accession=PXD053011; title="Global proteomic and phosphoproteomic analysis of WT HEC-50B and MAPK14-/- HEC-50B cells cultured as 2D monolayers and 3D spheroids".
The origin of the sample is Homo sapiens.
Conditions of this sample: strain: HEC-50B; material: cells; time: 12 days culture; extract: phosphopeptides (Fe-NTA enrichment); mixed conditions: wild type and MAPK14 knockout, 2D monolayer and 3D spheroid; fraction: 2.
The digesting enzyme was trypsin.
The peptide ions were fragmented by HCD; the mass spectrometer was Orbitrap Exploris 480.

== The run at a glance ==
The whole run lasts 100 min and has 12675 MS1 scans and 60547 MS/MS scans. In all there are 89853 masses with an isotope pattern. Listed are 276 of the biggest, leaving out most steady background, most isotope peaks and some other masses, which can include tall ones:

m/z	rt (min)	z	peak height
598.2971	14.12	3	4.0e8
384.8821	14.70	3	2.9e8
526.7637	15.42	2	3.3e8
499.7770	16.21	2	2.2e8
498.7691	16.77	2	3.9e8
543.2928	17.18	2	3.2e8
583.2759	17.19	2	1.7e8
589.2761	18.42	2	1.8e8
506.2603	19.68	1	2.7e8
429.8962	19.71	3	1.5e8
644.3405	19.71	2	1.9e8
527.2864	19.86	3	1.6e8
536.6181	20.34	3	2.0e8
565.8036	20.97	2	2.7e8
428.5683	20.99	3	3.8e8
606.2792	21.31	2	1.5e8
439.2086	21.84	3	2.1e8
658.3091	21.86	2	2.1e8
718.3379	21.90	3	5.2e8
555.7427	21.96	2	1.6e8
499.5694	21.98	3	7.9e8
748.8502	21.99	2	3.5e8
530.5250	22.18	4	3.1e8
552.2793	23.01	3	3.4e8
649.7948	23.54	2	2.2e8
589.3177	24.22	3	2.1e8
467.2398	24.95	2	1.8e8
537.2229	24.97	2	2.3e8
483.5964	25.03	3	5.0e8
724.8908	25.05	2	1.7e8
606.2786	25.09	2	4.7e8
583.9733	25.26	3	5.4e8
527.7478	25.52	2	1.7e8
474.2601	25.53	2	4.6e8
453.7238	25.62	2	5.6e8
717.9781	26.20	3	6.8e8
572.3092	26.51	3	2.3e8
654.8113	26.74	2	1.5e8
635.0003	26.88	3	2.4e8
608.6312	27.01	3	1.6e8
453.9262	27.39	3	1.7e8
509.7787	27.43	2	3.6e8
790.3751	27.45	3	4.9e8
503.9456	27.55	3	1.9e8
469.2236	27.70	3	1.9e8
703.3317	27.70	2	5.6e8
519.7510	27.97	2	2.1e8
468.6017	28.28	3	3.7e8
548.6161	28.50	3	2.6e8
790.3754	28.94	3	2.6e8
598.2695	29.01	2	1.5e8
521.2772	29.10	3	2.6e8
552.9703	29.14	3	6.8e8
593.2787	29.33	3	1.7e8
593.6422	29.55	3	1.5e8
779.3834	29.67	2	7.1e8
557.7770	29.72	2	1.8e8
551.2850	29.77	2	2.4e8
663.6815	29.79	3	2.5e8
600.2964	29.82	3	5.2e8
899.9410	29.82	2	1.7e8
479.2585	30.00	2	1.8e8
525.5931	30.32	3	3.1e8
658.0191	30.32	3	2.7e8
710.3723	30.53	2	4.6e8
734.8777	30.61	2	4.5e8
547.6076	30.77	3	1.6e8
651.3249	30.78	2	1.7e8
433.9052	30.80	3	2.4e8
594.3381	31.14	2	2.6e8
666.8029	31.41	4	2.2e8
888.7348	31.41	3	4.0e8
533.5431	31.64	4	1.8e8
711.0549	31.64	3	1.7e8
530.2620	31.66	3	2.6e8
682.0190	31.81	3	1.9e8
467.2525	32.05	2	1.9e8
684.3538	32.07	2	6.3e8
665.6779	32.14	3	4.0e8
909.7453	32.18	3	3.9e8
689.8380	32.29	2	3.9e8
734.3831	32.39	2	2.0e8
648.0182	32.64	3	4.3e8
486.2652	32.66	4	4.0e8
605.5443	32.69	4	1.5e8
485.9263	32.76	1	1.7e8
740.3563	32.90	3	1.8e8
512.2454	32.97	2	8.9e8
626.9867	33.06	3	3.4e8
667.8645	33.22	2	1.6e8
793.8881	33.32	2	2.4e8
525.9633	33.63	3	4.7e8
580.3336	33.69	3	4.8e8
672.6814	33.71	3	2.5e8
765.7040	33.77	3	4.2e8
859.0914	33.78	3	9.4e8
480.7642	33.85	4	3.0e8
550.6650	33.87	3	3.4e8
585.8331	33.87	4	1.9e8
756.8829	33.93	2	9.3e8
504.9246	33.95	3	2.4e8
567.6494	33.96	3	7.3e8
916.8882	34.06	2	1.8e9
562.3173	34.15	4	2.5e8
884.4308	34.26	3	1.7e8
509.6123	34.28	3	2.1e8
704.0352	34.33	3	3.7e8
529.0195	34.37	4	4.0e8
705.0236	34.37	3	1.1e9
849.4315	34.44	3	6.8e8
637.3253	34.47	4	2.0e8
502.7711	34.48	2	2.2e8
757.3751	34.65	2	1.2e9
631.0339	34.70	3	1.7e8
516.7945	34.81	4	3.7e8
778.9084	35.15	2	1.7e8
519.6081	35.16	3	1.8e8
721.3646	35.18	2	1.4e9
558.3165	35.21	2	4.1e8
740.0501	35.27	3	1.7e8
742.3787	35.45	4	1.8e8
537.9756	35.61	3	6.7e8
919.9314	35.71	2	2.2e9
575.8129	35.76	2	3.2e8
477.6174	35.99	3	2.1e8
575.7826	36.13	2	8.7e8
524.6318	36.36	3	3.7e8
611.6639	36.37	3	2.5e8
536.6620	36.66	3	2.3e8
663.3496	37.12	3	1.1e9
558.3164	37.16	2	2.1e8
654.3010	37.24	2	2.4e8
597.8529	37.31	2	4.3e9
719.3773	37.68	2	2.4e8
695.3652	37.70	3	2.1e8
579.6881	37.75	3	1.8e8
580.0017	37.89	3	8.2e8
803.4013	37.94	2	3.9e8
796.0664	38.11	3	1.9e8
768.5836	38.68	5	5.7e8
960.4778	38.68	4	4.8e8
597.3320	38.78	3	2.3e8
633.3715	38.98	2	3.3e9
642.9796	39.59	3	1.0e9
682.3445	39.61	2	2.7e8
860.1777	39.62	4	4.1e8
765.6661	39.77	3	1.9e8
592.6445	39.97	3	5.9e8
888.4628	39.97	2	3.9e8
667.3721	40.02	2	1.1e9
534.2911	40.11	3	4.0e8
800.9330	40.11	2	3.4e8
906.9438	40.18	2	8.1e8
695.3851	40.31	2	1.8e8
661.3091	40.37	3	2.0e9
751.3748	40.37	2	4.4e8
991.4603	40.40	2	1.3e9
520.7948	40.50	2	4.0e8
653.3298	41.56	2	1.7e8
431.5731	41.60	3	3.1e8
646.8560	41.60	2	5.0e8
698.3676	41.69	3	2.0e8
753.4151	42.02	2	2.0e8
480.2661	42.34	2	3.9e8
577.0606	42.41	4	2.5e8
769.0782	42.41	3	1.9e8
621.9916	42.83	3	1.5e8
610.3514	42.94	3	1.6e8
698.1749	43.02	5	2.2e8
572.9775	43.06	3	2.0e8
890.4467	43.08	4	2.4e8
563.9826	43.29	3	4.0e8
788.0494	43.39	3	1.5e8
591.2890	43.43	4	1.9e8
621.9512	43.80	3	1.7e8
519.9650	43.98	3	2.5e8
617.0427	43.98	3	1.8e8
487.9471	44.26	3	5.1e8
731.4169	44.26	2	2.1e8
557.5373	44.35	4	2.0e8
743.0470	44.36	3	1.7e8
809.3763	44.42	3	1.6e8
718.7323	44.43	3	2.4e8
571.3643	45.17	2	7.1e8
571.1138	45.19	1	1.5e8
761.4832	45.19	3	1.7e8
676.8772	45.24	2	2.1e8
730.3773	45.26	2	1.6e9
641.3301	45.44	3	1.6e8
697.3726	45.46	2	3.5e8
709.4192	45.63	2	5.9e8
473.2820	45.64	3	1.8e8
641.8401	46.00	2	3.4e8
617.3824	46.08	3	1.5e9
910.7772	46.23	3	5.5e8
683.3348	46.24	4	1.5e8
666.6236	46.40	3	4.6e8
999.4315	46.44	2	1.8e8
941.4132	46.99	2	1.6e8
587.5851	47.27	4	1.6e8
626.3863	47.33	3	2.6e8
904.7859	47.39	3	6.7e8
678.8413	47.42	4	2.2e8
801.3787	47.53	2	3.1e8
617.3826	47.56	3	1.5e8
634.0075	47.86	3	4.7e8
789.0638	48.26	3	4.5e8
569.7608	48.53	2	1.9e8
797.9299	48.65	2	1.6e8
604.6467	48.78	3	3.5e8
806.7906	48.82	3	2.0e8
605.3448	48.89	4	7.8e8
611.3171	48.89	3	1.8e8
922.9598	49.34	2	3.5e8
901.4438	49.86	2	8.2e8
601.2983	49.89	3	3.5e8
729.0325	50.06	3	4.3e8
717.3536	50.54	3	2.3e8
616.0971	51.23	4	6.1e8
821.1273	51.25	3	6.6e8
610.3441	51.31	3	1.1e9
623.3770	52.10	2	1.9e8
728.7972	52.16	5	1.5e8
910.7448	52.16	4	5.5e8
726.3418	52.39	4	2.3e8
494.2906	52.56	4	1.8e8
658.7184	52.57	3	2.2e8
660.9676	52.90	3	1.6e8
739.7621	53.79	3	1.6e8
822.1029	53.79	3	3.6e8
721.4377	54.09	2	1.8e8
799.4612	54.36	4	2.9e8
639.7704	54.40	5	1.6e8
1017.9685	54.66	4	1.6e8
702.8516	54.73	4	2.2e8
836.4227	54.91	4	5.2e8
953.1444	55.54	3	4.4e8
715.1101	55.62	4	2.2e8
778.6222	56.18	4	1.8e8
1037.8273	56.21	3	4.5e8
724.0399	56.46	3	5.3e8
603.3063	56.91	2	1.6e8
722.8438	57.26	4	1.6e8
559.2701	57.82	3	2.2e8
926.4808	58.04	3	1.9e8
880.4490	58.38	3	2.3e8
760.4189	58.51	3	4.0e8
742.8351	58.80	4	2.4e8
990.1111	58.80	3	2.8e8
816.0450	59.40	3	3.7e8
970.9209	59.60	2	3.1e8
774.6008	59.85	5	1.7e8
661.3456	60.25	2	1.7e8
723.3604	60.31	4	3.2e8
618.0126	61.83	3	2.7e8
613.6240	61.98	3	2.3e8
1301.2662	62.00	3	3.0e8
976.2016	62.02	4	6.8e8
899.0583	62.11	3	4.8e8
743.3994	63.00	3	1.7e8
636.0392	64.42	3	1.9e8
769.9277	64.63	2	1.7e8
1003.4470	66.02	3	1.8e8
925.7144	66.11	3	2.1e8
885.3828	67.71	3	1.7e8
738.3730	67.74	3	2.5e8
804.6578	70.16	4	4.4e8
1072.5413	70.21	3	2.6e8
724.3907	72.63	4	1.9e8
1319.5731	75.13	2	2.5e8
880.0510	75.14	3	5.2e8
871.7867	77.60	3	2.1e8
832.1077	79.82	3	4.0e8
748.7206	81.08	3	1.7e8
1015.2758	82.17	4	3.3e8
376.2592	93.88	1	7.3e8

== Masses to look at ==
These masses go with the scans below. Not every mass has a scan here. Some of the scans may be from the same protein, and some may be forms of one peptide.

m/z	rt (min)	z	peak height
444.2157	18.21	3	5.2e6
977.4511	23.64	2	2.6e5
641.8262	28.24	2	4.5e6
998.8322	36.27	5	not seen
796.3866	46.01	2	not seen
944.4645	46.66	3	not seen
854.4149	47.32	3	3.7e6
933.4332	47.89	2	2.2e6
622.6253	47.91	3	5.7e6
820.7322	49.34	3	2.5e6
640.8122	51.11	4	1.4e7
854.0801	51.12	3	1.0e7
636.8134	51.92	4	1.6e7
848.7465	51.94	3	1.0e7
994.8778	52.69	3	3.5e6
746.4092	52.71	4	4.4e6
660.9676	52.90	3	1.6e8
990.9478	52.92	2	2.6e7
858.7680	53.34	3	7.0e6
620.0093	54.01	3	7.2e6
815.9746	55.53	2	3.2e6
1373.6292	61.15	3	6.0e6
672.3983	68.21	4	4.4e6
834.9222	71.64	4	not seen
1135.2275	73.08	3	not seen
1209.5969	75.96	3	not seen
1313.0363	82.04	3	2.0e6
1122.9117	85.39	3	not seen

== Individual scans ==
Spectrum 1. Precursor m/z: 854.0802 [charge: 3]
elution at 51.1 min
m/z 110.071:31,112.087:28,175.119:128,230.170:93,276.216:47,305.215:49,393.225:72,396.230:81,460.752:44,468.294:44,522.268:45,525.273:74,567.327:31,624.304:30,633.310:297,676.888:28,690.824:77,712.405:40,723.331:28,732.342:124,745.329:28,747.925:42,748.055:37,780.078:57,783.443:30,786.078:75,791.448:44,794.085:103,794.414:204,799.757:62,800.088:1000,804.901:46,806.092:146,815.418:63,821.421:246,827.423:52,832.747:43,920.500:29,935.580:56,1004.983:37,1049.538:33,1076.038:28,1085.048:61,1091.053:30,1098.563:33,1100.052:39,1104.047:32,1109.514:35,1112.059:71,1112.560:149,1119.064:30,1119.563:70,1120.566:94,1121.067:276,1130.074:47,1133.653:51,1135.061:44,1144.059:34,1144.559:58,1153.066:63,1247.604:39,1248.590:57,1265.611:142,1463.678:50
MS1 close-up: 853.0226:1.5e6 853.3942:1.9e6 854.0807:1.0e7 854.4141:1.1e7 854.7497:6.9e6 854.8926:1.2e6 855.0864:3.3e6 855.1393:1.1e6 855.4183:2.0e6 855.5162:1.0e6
Top candidate: [TMTpro]-M[Oxidation]K[TMTpro]DT[Phospho]DSEEEIREAFR, probability 0.99
Assigned peaks:
175.119 y_1
393.225 y_3
522.268 y_4
791.448 y_6
396.230 y_6^2
920.500 y_7
460.752 y_7^2
1049.538 y_8
525.273 y_8^2
1265.611 y_10
633.310 y_10^2
690.824 y_11^2
1247.604 y_10-H2O
1248.590 y_10-NH3
624.304 y_10-H2O^2
1463.678 y_12-H3PO4
732.342 y_12-H3PO4^2
935.580 b_3-CH4SO
821.421 prec-H3PO4^3
832.747 prec-CH4SO^3
112.087 immonium R-NH3
305.215 tag ion

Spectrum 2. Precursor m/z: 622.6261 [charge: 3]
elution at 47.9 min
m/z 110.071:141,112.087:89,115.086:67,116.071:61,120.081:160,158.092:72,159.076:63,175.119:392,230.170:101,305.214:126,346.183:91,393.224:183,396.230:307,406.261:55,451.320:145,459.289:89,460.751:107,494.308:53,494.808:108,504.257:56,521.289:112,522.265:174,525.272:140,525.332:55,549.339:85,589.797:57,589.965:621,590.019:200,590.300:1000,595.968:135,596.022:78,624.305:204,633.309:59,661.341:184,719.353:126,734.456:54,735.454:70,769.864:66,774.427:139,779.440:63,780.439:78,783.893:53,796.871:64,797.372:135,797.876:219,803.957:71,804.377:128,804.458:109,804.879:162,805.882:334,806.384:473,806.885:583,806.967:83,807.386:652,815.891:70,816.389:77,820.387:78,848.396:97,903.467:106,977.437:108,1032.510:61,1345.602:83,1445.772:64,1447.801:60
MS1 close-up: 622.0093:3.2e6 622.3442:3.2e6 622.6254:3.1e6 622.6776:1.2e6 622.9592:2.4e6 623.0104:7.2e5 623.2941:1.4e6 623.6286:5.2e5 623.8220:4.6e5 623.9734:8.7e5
Relative to scan 1, this peptide measures about 694.36 Da lighter. Shared peaks include that scan's y_1, y_3, y_4, y_6^2, y_7^2 and y_8^2.
Top candidate: [TMTpro]-TDS[Phospho]EEEIREAFR, probability 0.99
Assigned peaks:
175.119 y_1
393.224 y_3
522.265 y_4
396.230 y_6^2
460.751 y_7^2
525.272 y_8^2
589.797 y_9^2
406.261 b_1
521.289 b_2
158.092 y_1-NH3
504.257 y_4-H2O
661.341 y_5-NH3
774.427 y_6-NH3
903.467 y_7-NH3
1032.510 y_8-NH3
624.305 y_10-H3PO4^2
719.353 b_4-H3PO4
848.396 b_5-H3PO4
977.437 b_6-H3PO4
589.965 prec-H3PO4^3
112.087 immonium R-NH3
120.081 immonium F
305.214 tag ion
590.300 prec-H3PO4^3 iso1

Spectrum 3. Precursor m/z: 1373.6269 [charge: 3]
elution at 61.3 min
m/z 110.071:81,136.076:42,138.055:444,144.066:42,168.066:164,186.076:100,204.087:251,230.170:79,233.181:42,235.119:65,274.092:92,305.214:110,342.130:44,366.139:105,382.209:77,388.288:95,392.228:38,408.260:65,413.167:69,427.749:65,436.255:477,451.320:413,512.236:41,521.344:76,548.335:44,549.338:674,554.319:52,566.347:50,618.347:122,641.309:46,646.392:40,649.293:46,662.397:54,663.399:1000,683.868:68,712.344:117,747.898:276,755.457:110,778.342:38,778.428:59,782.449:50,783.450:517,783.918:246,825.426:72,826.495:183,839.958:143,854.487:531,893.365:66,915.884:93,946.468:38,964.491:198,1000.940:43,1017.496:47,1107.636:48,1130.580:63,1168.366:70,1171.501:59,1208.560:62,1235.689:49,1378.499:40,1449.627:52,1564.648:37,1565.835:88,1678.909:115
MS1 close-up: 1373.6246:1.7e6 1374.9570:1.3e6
Top candidate: unknown

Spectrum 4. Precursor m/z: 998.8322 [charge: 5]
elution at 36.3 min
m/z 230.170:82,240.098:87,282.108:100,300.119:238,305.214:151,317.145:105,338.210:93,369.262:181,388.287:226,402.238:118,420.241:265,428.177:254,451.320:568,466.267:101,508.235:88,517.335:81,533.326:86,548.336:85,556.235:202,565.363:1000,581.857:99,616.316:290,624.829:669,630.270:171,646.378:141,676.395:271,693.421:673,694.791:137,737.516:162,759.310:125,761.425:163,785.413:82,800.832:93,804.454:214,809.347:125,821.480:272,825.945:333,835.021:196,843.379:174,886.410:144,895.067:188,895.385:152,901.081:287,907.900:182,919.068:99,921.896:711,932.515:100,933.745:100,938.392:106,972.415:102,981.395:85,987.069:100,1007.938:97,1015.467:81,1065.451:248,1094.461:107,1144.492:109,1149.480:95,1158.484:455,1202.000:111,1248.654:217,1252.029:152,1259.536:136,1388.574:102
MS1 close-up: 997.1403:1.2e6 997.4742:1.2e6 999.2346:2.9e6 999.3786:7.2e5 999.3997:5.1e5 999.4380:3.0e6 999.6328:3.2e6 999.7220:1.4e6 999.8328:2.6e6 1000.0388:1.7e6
Top candidate: [TMTpro]-DLHDDDEDEEMLETADGESMNTEESNQGSTPSDQQQNK[TMTpro]L, probability 0.60 / something unlisted, probability 0.40
Assigned peaks:
420.241 b_1
533.326 b_2
785.413 b_4
1015.467 b_6
508.235 b_6^2
1259.536 b_8
630.270 b_8^2
1388.574 b_9
694.791 b_9^2
759.310 b_10^2
305.214 tag ion

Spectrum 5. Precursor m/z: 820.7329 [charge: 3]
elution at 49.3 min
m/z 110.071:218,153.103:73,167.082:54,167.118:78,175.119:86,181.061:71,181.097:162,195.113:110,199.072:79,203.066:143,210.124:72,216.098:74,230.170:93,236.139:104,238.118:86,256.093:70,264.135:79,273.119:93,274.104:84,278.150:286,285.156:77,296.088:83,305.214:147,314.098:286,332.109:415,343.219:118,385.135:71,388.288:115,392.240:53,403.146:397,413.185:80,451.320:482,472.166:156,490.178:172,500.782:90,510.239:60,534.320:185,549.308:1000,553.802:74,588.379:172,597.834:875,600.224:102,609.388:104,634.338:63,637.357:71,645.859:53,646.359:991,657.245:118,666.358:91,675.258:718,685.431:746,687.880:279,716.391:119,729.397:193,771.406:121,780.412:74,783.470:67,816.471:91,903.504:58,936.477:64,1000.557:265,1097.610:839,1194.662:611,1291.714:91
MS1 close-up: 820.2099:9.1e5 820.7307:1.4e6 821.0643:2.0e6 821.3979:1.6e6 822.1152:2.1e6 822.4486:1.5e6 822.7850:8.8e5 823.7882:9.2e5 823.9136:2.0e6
Top candidate: [Acetyl]-SSDASQGVITT[Phospho]PPPPSMPHK[TMTpro], probability 0.98
Assigned peaks:
451.320 y_1
588.379 y_2
685.431 y_3
343.219 y_3^2
816.471 y_4
903.504 y_5
1000.557 y_6
500.782 y_6^2
1097.610 y_7
549.308 y_7^2
1194.662 y_8
597.834 y_8^2
1291.714 y_9
646.359 y_9^2
332.109 b_3
403.146 b_4
490.178 b_5
675.258 b_7
637.357 y_9-H2O^2
687.880 y_10-H3PO4^2
199.072 b_2-H2O
314.098 b_3-H2O
385.135 b_4-H2O
472.166 b_5-H2O
600.224 b_6-H2O
657.245 b_7-H2O
167.118 int PP-CO
195.113 int PP
203.066 int SD
216.098 int SQ
256.093 int SDA-H2O
273.119 int SQG
274.104 int SDA
285.156 int QGV
413.185 int PPSM
510.239 int PPPSM
110.071 immonium H
305.214 tag ion

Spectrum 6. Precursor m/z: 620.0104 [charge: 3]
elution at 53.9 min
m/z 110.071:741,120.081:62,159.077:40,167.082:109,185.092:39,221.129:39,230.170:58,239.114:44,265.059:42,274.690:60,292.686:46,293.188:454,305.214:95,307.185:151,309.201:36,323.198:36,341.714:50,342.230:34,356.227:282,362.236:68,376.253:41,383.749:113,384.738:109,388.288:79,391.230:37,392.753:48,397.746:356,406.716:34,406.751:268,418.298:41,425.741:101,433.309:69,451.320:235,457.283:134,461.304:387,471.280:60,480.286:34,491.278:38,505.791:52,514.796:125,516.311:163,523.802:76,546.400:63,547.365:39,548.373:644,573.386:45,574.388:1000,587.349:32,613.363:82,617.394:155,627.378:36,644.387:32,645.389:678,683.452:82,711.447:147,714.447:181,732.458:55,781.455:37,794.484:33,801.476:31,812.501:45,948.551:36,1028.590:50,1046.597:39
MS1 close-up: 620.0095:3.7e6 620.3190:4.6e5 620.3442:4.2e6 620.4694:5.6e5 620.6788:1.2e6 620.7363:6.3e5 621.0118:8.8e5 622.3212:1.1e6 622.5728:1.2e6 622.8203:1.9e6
Top candidate: [TMTpro]-GVLHTFSPS[Phospho]PK[TMTpro], probability 0.98
Assigned peaks:
451.320 y_1
548.373 y_2
274.690 y_2^2
406.716 y_4^2
362.236 b_1
461.304 b_2
574.388 b_3
711.447 b_4
356.227 b_4^2
812.501 b_5
406.751 b_5^2
480.286 b_6^2
1046.597 b_7
523.802 b_7^2
617.394 y_3-H3PO4
309.201 y_3-H3PO4^2
714.447 y_4-H3PO4
801.476 y_5-H3PO4
948.551 y_6-H3PO4
794.484 b_5-H2O
397.746 b_5-H2O^2
471.280 b_6-H2O^2
1028.590 b_7-H2O
514.796 b_7-H2O^2
433.309 a_2
683.452 a_4
587.349 prec-H3PO4^3
167.082 int SP-H2O
185.092 int SP
239.114 int HT
265.059 int PS[Phospho]
110.071 immonium H
120.081 immonium F
305.214 tag ion

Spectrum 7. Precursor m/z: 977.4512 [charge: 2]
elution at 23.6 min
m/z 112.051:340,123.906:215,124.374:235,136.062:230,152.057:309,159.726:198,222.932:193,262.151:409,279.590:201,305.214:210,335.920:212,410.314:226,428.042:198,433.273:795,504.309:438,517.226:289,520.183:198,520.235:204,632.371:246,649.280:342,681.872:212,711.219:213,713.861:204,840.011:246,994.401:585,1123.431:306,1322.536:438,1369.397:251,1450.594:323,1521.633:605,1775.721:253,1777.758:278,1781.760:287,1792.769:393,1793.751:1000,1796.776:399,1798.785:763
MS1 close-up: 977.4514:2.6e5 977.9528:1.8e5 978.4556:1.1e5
Top candidate: [TMTpro]-QAQAQESEEEEESR, probability 0.99
Assigned peaks:
262.151 y_2
520.235 y_4
649.280 y_5
994.401 y_8
1123.431 y_9
1322.536 y_11
1450.594 y_12
1521.633 y_13
433.273 b_1
504.309 b_2
632.371 b_3
305.214 tag ion

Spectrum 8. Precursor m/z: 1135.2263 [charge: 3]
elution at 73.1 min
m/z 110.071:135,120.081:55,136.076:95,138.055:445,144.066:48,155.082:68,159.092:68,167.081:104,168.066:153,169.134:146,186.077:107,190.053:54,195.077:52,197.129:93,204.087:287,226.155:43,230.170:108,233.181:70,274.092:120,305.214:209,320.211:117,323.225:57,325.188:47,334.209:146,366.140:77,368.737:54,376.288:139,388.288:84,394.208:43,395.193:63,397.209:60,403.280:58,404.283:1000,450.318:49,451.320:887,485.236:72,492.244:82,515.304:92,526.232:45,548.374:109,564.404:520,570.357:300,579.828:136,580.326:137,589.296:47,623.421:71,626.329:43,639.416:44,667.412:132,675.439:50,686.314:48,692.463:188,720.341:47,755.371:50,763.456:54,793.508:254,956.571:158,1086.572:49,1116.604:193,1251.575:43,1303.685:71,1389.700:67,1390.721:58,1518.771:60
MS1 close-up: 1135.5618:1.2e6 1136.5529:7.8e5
Top candidate: [TMTpro]-VPS[Phospho]PPPPAEMSSGPVAESWC[Carbamidomethyl]YTQIK[TMTpro], probability 0.90
Assigned peaks:
451.320 y_1
564.404 y_2
692.463 y_3
793.508 y_4
956.571 y_5
1116.604 y_6
1518.771 y_9
404.283 b_1
675.439 y_3-NH3
570.357 b_3-H3PO4
667.412 b_4-H3PO4
376.288 a_1
155.082 int GP
169.134 int PV-CO
197.129 int PV
325.188 int GPVA
395.193 int PPAE
397.209 int PVAE
492.244 int PPPAE
526.232 int PPAEM
589.296 int PPPPAE
136.076 immonium Y
159.092 immonium W
305.214 tag ion

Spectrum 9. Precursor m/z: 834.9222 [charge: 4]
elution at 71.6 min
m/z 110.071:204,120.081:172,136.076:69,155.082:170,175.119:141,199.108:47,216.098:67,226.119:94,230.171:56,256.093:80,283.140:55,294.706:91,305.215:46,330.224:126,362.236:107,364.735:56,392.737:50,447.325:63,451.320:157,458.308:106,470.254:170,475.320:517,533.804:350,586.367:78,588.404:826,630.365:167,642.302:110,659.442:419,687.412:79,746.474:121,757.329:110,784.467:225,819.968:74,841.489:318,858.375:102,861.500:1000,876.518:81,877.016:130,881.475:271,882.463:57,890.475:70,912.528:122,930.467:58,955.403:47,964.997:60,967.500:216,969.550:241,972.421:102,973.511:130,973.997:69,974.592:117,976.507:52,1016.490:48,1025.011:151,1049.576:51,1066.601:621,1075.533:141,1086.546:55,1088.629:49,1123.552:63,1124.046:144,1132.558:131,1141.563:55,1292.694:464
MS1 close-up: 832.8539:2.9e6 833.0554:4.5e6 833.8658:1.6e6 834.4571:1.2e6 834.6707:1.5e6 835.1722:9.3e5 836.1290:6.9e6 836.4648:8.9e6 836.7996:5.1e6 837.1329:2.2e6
Top candidate: [TMTpro]-GLLASDLNTDGDMRVT[Phospho]PEPGAGPTQGLLR selected as M+1, probability 0.99
Assigned peaks:
175.119 y_1
458.308 y_4
586.367 y_5
687.412 y_6
784.467 y_7
392.737 y_7^2
841.489 y_8
912.528 y_9
969.550 y_10
1066.601 y_11
533.804 y_11^2
1292.694 y_13
930.467 y_17^2
1016.490 y_19^2
362.236 b_1
475.320 b_2
588.404 b_3
659.442 b_4
746.474 b_5
861.500 b_6
974.592 b_7
1088.629 b_8
1049.576 y_11-NH3
881.475 y_17-H3PO4^2
967.500 y_19-H3PO4^2
1025.011 y_20-H3PO4^2
1075.533 y_21-H3PO4^2
1132.558 y_22-H3PO4^2
973.511 b_16-H3PO4^2
1086.546 b_18-H3PO4^2
447.325 a_2
155.082 int PG
199.108 int PT
216.098 int NT
226.119 int PGA
283.140 int PGAG
305.215 tag ion

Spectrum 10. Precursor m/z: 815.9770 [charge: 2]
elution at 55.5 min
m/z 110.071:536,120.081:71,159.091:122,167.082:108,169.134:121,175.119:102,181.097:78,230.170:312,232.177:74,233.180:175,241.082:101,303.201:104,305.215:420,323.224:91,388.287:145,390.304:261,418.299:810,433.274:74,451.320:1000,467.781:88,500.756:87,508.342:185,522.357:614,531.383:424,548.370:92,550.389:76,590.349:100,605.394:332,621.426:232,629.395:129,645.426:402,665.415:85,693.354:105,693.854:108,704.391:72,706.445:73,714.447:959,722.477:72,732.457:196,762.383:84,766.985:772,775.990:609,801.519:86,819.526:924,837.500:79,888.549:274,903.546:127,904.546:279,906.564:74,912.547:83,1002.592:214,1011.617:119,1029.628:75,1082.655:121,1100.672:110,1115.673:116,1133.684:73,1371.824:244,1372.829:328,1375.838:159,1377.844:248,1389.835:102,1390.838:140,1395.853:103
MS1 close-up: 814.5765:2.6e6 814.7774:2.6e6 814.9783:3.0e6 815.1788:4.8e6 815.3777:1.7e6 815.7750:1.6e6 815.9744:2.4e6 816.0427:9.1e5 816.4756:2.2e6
Top candidate: [TMTpro]-LLNS[Phospho]PTVAK[TMTpro], probability 0.98
Assigned peaks:
451.320 y_1
522.357 y_2
621.426 y_3
722.477 y_4
819.526 y_5
418.299 b_1
531.383 b_2
645.426 b_3
801.519 y_5-H2O
888.549 y_6-H3PO4
1002.592 y_7-H3PO4
1115.673 y_8-H3PO4
714.447 b_4-H3PO4
912.547 b_6-H3PO4
1011.617 b_7-H3PO4
1082.655 b_8-H3PO4
390.304 a_1
766.985 prec-H3PO4^2
305.215 tag ion

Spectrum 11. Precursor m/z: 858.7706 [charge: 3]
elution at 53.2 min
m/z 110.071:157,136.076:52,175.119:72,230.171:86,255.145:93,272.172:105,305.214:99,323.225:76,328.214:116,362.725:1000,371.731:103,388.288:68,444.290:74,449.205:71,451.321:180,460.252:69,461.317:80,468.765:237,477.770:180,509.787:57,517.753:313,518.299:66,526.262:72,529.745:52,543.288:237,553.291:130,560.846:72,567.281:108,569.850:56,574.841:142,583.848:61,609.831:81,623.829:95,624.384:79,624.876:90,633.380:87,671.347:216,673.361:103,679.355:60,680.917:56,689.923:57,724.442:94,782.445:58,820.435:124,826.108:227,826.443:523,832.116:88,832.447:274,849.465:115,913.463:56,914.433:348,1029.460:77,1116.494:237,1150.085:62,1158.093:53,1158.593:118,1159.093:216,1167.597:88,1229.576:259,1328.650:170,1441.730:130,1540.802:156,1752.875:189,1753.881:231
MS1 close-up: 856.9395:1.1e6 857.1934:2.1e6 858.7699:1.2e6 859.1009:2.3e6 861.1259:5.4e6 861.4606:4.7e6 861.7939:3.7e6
Top candidate: [TMTpro]-RPPS[Phospho]PDVIVLSDNEQPSSPR, probability 0.99
Assigned peaks:
175.119 y_1
272.172 y_2
543.288 y_5
671.347 y_6
914.433 y_8
1029.460 y_9
1116.494 y_10
1229.576 y_11
1328.650 y_12
1441.730 y_13
1540.802 y_14
1752.875 y_16
461.317 b_1
328.214 b_3^2
517.753 b_6^2
623.829 b_8^2
673.361 b_9^2
255.145 y_2-NH3
526.262 y_5-NH3
449.205 y_8-NH3^2
724.442 b_4-H3PO4
362.725 b_4-H3PO4^2
468.765 b_6-H3PO4^2
518.299 b_7-H3PO4^2
574.841 b_8-H3PO4^2
680.917 b_10-H3PO4^2
826.108 prec-H3PO4^3
305.214 tag ion
826.443 prec-H3PO4^3 iso1
1753.881 y_16 iso1

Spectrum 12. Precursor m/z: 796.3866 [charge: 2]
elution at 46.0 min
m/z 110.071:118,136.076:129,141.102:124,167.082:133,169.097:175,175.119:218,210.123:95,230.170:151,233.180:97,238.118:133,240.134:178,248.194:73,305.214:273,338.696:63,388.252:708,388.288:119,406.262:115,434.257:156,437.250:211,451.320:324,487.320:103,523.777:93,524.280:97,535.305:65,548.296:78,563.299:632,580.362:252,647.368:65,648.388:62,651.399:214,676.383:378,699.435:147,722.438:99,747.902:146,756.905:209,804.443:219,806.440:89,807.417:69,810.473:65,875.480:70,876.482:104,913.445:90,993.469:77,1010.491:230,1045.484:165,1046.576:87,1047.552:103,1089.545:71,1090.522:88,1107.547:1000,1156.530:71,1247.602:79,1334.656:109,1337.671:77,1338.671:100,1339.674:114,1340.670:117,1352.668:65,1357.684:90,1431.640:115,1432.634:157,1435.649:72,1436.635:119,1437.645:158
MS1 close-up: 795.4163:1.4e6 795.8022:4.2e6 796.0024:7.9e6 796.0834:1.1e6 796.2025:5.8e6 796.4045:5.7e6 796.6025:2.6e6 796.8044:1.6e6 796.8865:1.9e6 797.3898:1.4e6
Top candidate: no reliable match

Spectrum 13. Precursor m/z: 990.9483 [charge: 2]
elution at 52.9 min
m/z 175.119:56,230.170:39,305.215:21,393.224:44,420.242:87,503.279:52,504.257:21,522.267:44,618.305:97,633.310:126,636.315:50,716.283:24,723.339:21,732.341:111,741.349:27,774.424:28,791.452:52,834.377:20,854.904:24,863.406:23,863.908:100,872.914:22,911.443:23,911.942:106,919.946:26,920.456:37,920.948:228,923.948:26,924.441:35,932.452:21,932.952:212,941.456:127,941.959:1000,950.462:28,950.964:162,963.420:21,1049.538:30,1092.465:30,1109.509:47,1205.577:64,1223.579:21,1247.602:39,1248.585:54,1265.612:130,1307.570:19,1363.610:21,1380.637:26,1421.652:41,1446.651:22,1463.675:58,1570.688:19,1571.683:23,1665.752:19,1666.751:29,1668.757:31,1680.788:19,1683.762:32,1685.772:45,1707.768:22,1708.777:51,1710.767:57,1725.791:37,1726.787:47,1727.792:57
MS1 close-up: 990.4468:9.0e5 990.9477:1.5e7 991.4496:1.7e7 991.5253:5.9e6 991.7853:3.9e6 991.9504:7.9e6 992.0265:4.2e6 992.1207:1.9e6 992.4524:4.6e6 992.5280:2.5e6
Relative to scan 2, the neutral mass is about 115.03 Da heavier. Recurring here: scan 2's y_1, y_3 and y_4.
Top candidate: [TMTpro]-DT[Phospho]DSEEEIREAFR, probability 0.99
Assigned peaks:
175.119 y_1
393.224 y_3
522.267 y_4
791.452 y_6
1049.538 y_8
1265.612 y_10
633.310 y_10^2
1380.637 y_11
420.242 b_1
716.283 b_3
504.257 y_4-H2O
774.424 y_6-NH3
1247.602 y_10-H2O
1248.585 y_10-NH3
1363.610 y_11-NH3
1463.675 y_12-H3PO4
732.341 y_12-H3PO4^2
503.279 b_2-H3PO4
618.305 b_3-H3PO4
834.377 b_5-H3PO4
963.420 b_6-H3PO4
1092.465 b_7-H3PO4
854.904 b_12-H3PO4^2
941.959 prec-H3PO4^2
305.215 tag ion

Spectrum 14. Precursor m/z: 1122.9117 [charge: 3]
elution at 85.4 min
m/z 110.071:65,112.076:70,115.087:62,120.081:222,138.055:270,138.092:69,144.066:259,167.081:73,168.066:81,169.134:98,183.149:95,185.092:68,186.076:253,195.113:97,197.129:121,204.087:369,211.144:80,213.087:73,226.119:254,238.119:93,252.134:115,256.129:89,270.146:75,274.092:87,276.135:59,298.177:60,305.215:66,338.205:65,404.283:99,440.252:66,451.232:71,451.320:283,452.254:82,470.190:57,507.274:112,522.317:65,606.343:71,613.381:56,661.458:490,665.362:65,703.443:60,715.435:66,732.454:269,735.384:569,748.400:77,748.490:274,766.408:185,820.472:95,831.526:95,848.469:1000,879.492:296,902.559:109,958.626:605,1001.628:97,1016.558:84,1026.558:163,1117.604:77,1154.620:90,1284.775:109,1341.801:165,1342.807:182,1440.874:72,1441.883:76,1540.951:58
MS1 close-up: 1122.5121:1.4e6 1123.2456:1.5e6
Top candidate: [TMTpro]-SDVEIPATVTAFS[Phospho]FEDDTVPLSPLK[TMTpro], probability 0.35 / [TMTpro]-SDVEIPATVT[Phospho]AFSFEDDTVPLSPLK[TMTpro], probability 0.35 / [TMTpro]-SDVEIPATVTAFSFEDDT[Phospho]VPLSPLK[TMTpro], probability 0.15 / something unlisted, probability 0.15
The fragments leave the site open.
Assigned peaks (best match):
451.320 y_1
661.458 y_3
748.490 y_4
958.626 y_6
507.274 b_2
606.343 b_3
735.384 b_4
848.469 b_5
1016.558 b_7
1117.604 b_8
820.472 a_5
252.134 int PAT-H2O
270.146 int PAT
298.177 int TVP
120.081 immonium F
305.215 tag ion

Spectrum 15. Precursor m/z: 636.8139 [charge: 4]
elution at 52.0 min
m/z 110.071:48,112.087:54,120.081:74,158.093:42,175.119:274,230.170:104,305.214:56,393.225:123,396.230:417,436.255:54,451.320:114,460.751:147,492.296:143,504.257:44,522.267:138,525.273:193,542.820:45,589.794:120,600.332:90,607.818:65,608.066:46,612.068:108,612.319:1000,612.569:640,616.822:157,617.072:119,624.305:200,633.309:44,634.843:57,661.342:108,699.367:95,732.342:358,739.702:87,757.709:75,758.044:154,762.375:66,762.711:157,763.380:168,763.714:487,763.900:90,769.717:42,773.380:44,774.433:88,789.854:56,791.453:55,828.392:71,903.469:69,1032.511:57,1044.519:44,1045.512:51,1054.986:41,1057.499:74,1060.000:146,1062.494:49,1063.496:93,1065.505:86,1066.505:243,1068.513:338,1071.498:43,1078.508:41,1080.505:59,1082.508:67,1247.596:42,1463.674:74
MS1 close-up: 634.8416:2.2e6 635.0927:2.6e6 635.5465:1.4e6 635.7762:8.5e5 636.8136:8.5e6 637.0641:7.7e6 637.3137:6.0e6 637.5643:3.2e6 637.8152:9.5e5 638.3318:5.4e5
Compared with scan 1, the neutral mass is about 15.99 Da lighter. The peaks in common include scan 1's y_1, y_3, y_4, y_6, y_6^2, y_7^2 and y_8^2.
Top candidate: [TMTpro]-MK[TMTpro]DTDS[Phospho]EEEIREAFR, probability 0.99
Assigned peaks:
175.119 y_1
393.225 y_3
522.267 y_4
791.453 y_6
396.230 y_6^2
460.751 y_7^2
525.273 y_8^2
589.794 y_9^2
1054.986 y_14^2
436.255 b_1
492.296 b_3^2
542.820 b_4^2
600.332 b_5^2
158.093 y_1-NH3
504.257 y_4-H2O
661.342 y_5-NH3
774.433 y_6-NH3
903.469 y_7-NH3
1032.511 y_8-NH3
1247.596 y_10-H3PO4
624.305 y_10-H3PO4^2
1463.674 y_12-H3PO4
732.342 y_12-H3PO4^2
789.854 y_13-H3PO4^2
634.843 b_6-H3PO4^2
699.367 b_7-H3PO4^2
612.319 prec-H3PO4^4
112.087 immonium R-NH3
120.081 immonium F
305.214 tag ion
612.569 prec-H3PO4^4 iso1

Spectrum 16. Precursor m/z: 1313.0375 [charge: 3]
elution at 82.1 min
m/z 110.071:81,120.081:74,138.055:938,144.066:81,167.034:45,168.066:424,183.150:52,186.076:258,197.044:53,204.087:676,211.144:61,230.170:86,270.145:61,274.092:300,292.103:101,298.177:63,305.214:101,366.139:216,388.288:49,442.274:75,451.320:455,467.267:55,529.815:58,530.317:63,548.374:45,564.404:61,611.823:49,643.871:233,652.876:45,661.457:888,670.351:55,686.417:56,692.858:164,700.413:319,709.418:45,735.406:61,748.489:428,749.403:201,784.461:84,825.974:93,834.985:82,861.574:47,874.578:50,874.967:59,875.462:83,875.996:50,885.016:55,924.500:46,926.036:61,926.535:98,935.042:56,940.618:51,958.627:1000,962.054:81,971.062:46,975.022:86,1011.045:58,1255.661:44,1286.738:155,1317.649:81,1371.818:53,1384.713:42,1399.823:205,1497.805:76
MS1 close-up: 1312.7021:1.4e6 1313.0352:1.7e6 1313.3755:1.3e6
Top candidate: [TMTpro]-HK[TMTpro]S[Phospho]DVEIPATVTAFSFEDDTVPLSPLK[TMTpro] selected as M+1, probability 0.99
Assigned peaks:
451.320 y_1
564.404 y_2
661.457 y_3
748.489 y_4
861.574 y_5
958.627 y_6
442.274 b_1
874.578 b_2
1255.661 b_5
1384.713 b_6
692.858 b_6^2
1497.805 b_7
749.403 b_7^2
940.618 y_6-H2O
529.815 b_4-H3PO4^2
1286.738 b_6-H3PO4
643.871 b_6-H3PO4^2
1399.823 b_7-H3PO4
700.413 b_7-H3PO4^2
784.461 b_9-H3PO4^2
834.985 b_10-H3PO4^2
874.967 b_10-H2O^2
875.462 b_10-NH3^2
924.500 b_11-H2O^2
935.042 b_12-H3PO4^2
975.022 b_12-H2O^2
183.150 int IP-CO
211.144 int IP
270.145 int PAT
298.177 int TVP
110.071 immonium H
120.081 immonium F
305.214 tag ion
530.317 b_4-H3PO4^2 iso1

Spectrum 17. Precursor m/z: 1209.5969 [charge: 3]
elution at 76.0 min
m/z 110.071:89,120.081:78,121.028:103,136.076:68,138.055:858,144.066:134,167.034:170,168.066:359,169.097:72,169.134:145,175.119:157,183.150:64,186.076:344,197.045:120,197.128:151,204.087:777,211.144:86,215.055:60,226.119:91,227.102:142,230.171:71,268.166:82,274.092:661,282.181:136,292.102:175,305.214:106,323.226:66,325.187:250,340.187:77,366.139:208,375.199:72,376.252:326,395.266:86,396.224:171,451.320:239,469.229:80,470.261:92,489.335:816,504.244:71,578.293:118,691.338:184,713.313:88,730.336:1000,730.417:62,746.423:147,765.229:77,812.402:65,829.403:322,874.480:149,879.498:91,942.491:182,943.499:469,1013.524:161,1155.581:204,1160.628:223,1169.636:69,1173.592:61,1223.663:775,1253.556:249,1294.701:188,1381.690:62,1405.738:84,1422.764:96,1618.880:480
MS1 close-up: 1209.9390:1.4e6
Top candidate: [TMTpro]-ALPC[Carbamidomethyl]QS[Phospho]PDPELEAGSAPVQAPLALVPEEAER selected as M+1, probability 0.99
Assigned peaks:
175.119 y_1
375.199 y_3
504.244 y_4
730.336 y_6
829.403 y_7
942.491 y_8
1013.524 y_9
1223.663 y_11
1294.701 y_12
1422.764 y_13
1618.880 y_15
376.252 b_1
489.335 b_2
746.423 b_4
874.480 b_5
1253.556 b_8
713.313 y_6-NH3
1405.738 y_13-NH3
943.499 b_6-H3PO4
1155.581 b_8-H3PO4
1381.690 b_10-H3PO4
169.097 int AP
169.134 int PV-CO
183.150 int LP-CO
197.128 int PV
211.144 int LP
227.102 int PE
268.166 int APV
282.181 int APL
325.187 int PVQ
340.187 int PEL
395.266 int PLAL
396.224 int APVQ
469.229 int PELE
765.229 int PC[Carbamidomethyl]QS[Phospho]PD
305.214 tag ion

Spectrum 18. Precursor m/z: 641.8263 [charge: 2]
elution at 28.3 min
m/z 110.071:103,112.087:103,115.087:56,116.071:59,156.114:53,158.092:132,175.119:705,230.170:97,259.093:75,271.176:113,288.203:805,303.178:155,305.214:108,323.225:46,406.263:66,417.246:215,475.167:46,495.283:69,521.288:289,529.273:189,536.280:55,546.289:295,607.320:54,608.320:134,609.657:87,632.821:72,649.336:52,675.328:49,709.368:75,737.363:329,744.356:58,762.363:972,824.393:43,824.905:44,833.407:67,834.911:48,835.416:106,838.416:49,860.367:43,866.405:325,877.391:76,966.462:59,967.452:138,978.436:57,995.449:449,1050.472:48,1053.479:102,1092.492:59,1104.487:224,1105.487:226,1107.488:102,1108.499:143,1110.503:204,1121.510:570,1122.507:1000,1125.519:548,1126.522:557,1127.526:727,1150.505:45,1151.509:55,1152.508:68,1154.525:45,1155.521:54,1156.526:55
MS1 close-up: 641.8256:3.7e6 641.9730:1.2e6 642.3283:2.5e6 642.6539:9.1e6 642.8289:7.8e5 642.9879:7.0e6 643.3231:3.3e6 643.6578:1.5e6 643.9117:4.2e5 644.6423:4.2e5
Relative to scan 2, this peptide measures about 583.22 Da lighter. The peaks in common include scan 2's b_1, b_2 and y_1.
Top candidate: [TMTpro]-TDSEEEIR, probability 0.99
Assigned peaks:
175.119 y_1
288.203 y_2
417.246 y_3
546.289 y_4
675.328 y_5
762.363 y_6
877.391 y_7
406.263 b_1
521.288 b_2
608.320 b_3
737.363 b_4
866.405 b_5
995.449 b_6
158.092 y_1-NH3
271.176 y_2-NH3
744.356 y_6-H2O
860.367 y_7-NH3
709.368 a_4
838.416 a_5
967.452 a_6
632.821 prec-H2O^2
259.093 int EE
475.167 int SEEE
112.087 immonium R-NH3
305.214 tag ion

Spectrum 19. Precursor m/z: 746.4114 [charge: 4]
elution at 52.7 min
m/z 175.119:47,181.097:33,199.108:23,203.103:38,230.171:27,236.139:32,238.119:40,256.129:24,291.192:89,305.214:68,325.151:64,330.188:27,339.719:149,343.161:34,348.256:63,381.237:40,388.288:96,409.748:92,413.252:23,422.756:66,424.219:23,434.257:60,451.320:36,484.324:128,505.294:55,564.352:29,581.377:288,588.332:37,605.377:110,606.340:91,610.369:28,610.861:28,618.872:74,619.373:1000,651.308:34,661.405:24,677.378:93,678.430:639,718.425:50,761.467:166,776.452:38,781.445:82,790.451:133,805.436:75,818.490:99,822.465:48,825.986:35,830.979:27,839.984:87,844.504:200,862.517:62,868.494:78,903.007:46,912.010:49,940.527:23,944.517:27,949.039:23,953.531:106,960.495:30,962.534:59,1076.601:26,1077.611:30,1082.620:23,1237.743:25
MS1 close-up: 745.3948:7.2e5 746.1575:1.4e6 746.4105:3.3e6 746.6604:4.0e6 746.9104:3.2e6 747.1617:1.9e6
Top candidate: [TMTpro]-EATAQK[TMTpro]PTGSVGSTVTT[Phospho]PPPLVR, probability 0.98
Assigned peaks:
175.119 y_1
484.324 y_4
581.377 y_5
291.192 y_5^2
678.430 y_6
339.719 y_6^2
960.495 y_8
434.257 b_1
505.294 b_2
606.340 b_3
677.378 b_4
805.436 b_5
1237.743 b_6
619.373 b_6^2
718.425 b_8^2
790.451 b_10^2
839.984 b_11^2
868.494 b_12^2
912.010 b_13^2
962.534 b_14^2
564.352 y_5-NH3
661.405 y_6-NH3
761.467 y_7-H3PO4
381.237 y_7-H3PO4^2
862.517 y_8-H3PO4
588.332 b_3-H2O
610.369 b_6-H2O^2
610.861 b_6-NH3^2
781.445 b_10-H2O^2
830.979 b_11-H2O^2
903.007 b_13-H2O^2
953.531 b_14-H2O^2
181.097 int PT-H2O
199.108 int PT
238.119 int PTG-H2O
256.129 int PTG
343.161 int PTGS
305.214 tag ion

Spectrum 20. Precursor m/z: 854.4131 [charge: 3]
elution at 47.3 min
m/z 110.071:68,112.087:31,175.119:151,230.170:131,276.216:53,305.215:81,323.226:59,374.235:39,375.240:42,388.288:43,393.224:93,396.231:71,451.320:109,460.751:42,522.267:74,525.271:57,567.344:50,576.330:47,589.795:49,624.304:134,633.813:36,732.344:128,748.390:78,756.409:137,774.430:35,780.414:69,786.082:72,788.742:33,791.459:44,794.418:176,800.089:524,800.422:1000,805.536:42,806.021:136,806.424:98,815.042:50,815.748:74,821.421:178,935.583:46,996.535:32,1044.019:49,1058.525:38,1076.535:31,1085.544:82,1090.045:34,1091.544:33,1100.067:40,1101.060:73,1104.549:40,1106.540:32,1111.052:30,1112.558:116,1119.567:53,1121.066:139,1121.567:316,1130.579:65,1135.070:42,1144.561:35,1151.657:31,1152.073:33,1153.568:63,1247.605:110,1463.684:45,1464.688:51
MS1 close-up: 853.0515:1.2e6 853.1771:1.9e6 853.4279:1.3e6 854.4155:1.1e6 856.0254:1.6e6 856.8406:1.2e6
Top candidate: [TMTpro]-M[Oxidation]K[TMTpro]DTDS[Phospho]EEEIREAFR selected as M+1, probability 0.95
Assigned peaks:
175.119 y_1
393.224 y_3
522.267 y_4
791.459 y_6
396.231 y_6^2
460.751 y_7^2
525.271 y_8^2
589.795 y_9^2
774.430 y_6-NH3
1247.605 y_10-H3PO4
624.304 y_10-H3PO4^2
1463.684 y_12-H3PO4
732.344 y_12-H3PO4^2
935.583 b_3-CH4SO
1151.657 b_5-CH4SO
1144.561 b_14-H3PO4^2
821.421 prec-H3PO4^3
112.087 immonium R-NH3
305.215 tag ion
1464.688 y_12-H3PO4 iso1

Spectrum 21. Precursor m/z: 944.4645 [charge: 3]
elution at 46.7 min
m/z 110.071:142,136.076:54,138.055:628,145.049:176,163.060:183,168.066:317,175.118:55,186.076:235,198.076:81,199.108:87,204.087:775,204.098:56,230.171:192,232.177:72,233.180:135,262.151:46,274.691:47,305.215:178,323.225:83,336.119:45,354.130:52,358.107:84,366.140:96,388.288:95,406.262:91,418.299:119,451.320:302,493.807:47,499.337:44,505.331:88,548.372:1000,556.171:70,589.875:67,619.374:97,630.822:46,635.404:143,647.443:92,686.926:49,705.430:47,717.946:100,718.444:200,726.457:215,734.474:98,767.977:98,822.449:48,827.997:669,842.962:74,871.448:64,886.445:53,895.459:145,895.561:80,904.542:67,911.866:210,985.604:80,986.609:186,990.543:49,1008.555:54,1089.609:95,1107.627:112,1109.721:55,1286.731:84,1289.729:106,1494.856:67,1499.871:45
Top candidate: [TMTpro]-TVN[Glycan:HexNAc2Hex6]VSVPK[TMTpro] selected as M+1, probability 0.90
Assigned peaks:
451.320 y_1
548.372 y_2
274.691 y_2^2
647.443 y_3
734.474 y_4
406.262 b_1
505.331 b_2
619.374 b_3
718.444 b_4
904.542 b_6
138.055 oxonium HexNAc fragment
168.066 oxonium HexNAc-2H2O
186.076 oxonium HexNAc-H2O
204.087 oxonium HexNAc
366.140 oxonium HexHexNAc
726.457 Y0^2
827.997 Y1^2
305.215 tag ion

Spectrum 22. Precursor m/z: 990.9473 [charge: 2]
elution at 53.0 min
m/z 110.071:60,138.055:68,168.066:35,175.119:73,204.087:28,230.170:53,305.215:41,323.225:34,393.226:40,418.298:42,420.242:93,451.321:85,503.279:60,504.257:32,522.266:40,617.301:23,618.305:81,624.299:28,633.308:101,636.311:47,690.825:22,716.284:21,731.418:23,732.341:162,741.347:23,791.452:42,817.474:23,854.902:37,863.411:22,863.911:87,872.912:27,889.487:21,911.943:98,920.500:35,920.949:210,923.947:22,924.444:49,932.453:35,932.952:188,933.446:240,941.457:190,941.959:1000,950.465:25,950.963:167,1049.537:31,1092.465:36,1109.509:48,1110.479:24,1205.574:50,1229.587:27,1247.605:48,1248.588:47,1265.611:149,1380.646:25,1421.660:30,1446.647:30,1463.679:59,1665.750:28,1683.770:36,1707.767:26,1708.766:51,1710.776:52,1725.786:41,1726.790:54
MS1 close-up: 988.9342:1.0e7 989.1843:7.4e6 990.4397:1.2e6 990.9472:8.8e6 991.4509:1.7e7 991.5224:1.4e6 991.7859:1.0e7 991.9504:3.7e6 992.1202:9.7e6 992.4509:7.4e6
The same precursor as scan 13 and at about the same time. Recurring here: that scan's y_1, y_3, y_4, y_6, y_8, y_10, y_10^2 and y_11.
Top candidate: [TMTpro]-DT[Phospho]DSEEEIREAFR, probability 0.99
Assigned peaks:
175.119 y_1
393.226 y_3
522.266 y_4
791.452 y_6
920.500 y_7
1049.537 y_8
1265.611 y_10
633.308 y_10^2
1380.646 y_11
690.825 y_11^2
420.242 b_1
716.284 b_3
504.257 y_4-H2O
1247.605 y_10-H2O
1248.588 y_10-NH3
624.299 y_10-H2O^2
1463.679 y_12-H3PO4
732.341 y_12-H3PO4^2
503.279 b_2-H3PO4
618.305 b_3-H3PO4
1092.465 b_7-H3PO4
854.902 b_12-H3PO4^2
941.959 prec-H3PO4^2
305.215 tag ion

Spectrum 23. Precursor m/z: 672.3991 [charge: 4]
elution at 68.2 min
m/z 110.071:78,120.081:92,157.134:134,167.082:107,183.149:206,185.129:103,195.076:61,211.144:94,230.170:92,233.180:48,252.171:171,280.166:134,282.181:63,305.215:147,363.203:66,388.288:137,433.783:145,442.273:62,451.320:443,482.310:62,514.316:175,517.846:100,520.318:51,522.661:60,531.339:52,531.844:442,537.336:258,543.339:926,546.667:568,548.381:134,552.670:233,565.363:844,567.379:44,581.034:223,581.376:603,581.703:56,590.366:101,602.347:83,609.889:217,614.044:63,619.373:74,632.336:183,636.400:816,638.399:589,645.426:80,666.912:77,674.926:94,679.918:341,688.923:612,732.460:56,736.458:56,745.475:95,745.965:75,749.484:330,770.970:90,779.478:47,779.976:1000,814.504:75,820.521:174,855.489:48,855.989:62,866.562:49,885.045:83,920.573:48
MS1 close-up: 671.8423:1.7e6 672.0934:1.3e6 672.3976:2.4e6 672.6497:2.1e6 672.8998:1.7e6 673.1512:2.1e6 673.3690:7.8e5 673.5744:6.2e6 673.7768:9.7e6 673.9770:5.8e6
Top candidate: [TMTpro]-K[TMTpro]EPVVGGTLS[Phospho]PLALANK[TMTpro], probability 0.75 / [TMTpro]-K[TMTpro]EPVVGGT[Phospho]LSPLALANK[TMTpro], probability 0.20
The fragments leave the site open.
Assigned peaks (best match):
451.320 y_1
565.363 y_2
636.400 y_3
749.484 y_4
820.521 y_5
866.562 b_2
433.783 b_2^2
482.310 b_3^2
531.844 b_4^2
581.376 b_5^2
609.889 b_6^2
638.399 b_7^2
688.923 b_8^2
619.373 y_3-NH3
732.460 y_4-NH3
679.918 b_8-H2O^2
736.458 b_9-H2O^2
779.976 b_10-H3PO4^2
885.045 b_12-H3PO4^2
157.134 int LA-CO
183.149 int PL-CO
185.129 int LA
211.144 int PL
282.181 int PLA
305.215 tag ion

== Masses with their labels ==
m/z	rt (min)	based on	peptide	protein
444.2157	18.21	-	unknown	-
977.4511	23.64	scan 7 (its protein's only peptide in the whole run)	[TMTpro]-QAQAQESEEEEESR	DNAJC17 (rests on one peptide)
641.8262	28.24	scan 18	[TMTpro]-TDSEEEIR	CALM1
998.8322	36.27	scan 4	[TMTpro]-DLHDDDEDEEMLETADGESMNTEESNQGSTPSDQQQNK[TMTpro]L (uncertain)	PPP1R2B (or a close relative), if the peptide is right
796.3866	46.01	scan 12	unknown	-
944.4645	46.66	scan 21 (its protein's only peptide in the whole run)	[TMTpro]-TVN[Glycan:HexNAc2Hex6]VSVPK[TMTpro] selected as M+1	CLPTM1L (rests on one peptide)
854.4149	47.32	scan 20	[TMTpro]-M[Oxidation]K[TMTpro]DTDS[Phospho]EEEIREAFR selected as M+1	CALM1
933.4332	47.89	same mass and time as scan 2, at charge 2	[TMTpro]-TDS[Phospho]EEEIREAFR	CALM1
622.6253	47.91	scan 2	[TMTpro]-TDS[Phospho]EEEIREAFR	CALM1
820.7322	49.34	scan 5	[Acetyl]-SSDASQGVITT[Phospho]PPPPSMPHK[TMTpro]	ADD3
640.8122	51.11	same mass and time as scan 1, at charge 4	[TMTpro]-M[Oxidation]K[TMTpro]DT[Phospho]DSEEEIREAFR	CALM1
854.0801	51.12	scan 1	[TMTpro]-M[Oxidation]K[TMTpro]DT[Phospho]DSEEEIREAFR	CALM1
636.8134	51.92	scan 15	[TMTpro]-MK[TMTpro]DTDS[Phospho]EEEIREAFR	CALM1
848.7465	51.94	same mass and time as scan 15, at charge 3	[TMTpro]-MK[TMTpro]DTDS[Phospho]EEEIREAFR	CALM1
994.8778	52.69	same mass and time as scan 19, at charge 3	[TMTpro]-EATAQK[TMTpro]PTGSVGSTVTT[Phospho]PPPLVR	GATAD2A
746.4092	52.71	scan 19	[TMTpro]-EATAQK[TMTpro]PTGSVGSTVTT[Phospho]PPPLVR	GATAD2A
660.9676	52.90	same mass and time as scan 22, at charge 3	[TMTpro]-DT[Phospho]DSEEEIREAFR	CALM1
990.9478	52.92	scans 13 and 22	[TMTpro]-DT[Phospho]DSEEEIREAFR	CALM1
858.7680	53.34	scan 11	[TMTpro]-RPPS[Phospho]PDVIVLSDNEQPSSPR	GATAD2A
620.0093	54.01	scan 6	[TMTpro]-GVLHTFSPS[Phospho]PK[TMTpro]	GATAD2A
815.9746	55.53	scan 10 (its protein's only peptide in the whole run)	[TMTpro]-LLNS[Phospho]PTVAK[TMTpro]	HOXA3 (rests on one peptide)
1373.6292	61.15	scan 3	unknown	-
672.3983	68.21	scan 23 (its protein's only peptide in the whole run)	[TMTpro]-K[TMTpro]EPVVGGTLS[Phospho]PLALANK[TMTpro] (site uncertain)	PER1 (rests on one peptide)
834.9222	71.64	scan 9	[TMTpro]-GLLASDLNTDGDMRVT[Phospho]PEPGAGPTQGLLR selected as M+1	GATAD2A
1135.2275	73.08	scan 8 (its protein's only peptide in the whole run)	[TMTpro]-VPS[Phospho]PPPPAEMSSGPVAESWC[Carbamidomethyl]YTQIK[TMTpro]	SPOP (rests on one peptide)
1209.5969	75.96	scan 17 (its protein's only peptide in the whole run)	[TMTpro]-ALPC[Carbamidomethyl]QS[Phospho]PDPELEAGSAPVQAPLALVPEEAER selected as M+1	PER1 (rests on one peptide)
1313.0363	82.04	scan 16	[TMTpro]-HK[TMTpro]S[Phospho]DVEIPATVTAFSFEDDTVPLSPLK[TMTpro] selected as M+1	ADD3
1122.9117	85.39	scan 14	[TMTpro]-SDVEIPATVTAFS[Phospho]FEDDTVPLSPLK[TMTpro] (site uncertain)	ADD3

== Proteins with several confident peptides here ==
- Scans 1, 2, 13, 15, 18, 20 and 22: 4 peptides of Calmodulin-1 (CALM1, P0DP23). These scans cover residues 77-91 of its 149 residues.
- Scans 5, 14 and 16: 3 peptides of Gamma-adducin (ADD3, Q9UEY8). These scans cover residues 2-21 and 400-426 of its 706 residues.
- Scans 6, 9, 11 and 19: 4 peptides of Transcriptional repressor p66-alpha (GATAD2A, Q86YP4). These scans cover residues 34-62, 97-116, 173-195 and 540-550 of its 633 residues.
- Scans 17 and 23: 2 peptides of Period circadian protein homolog 1 (PER1, O15534). These scans cover residues 587-617 and 695-711 of its 1290 residues.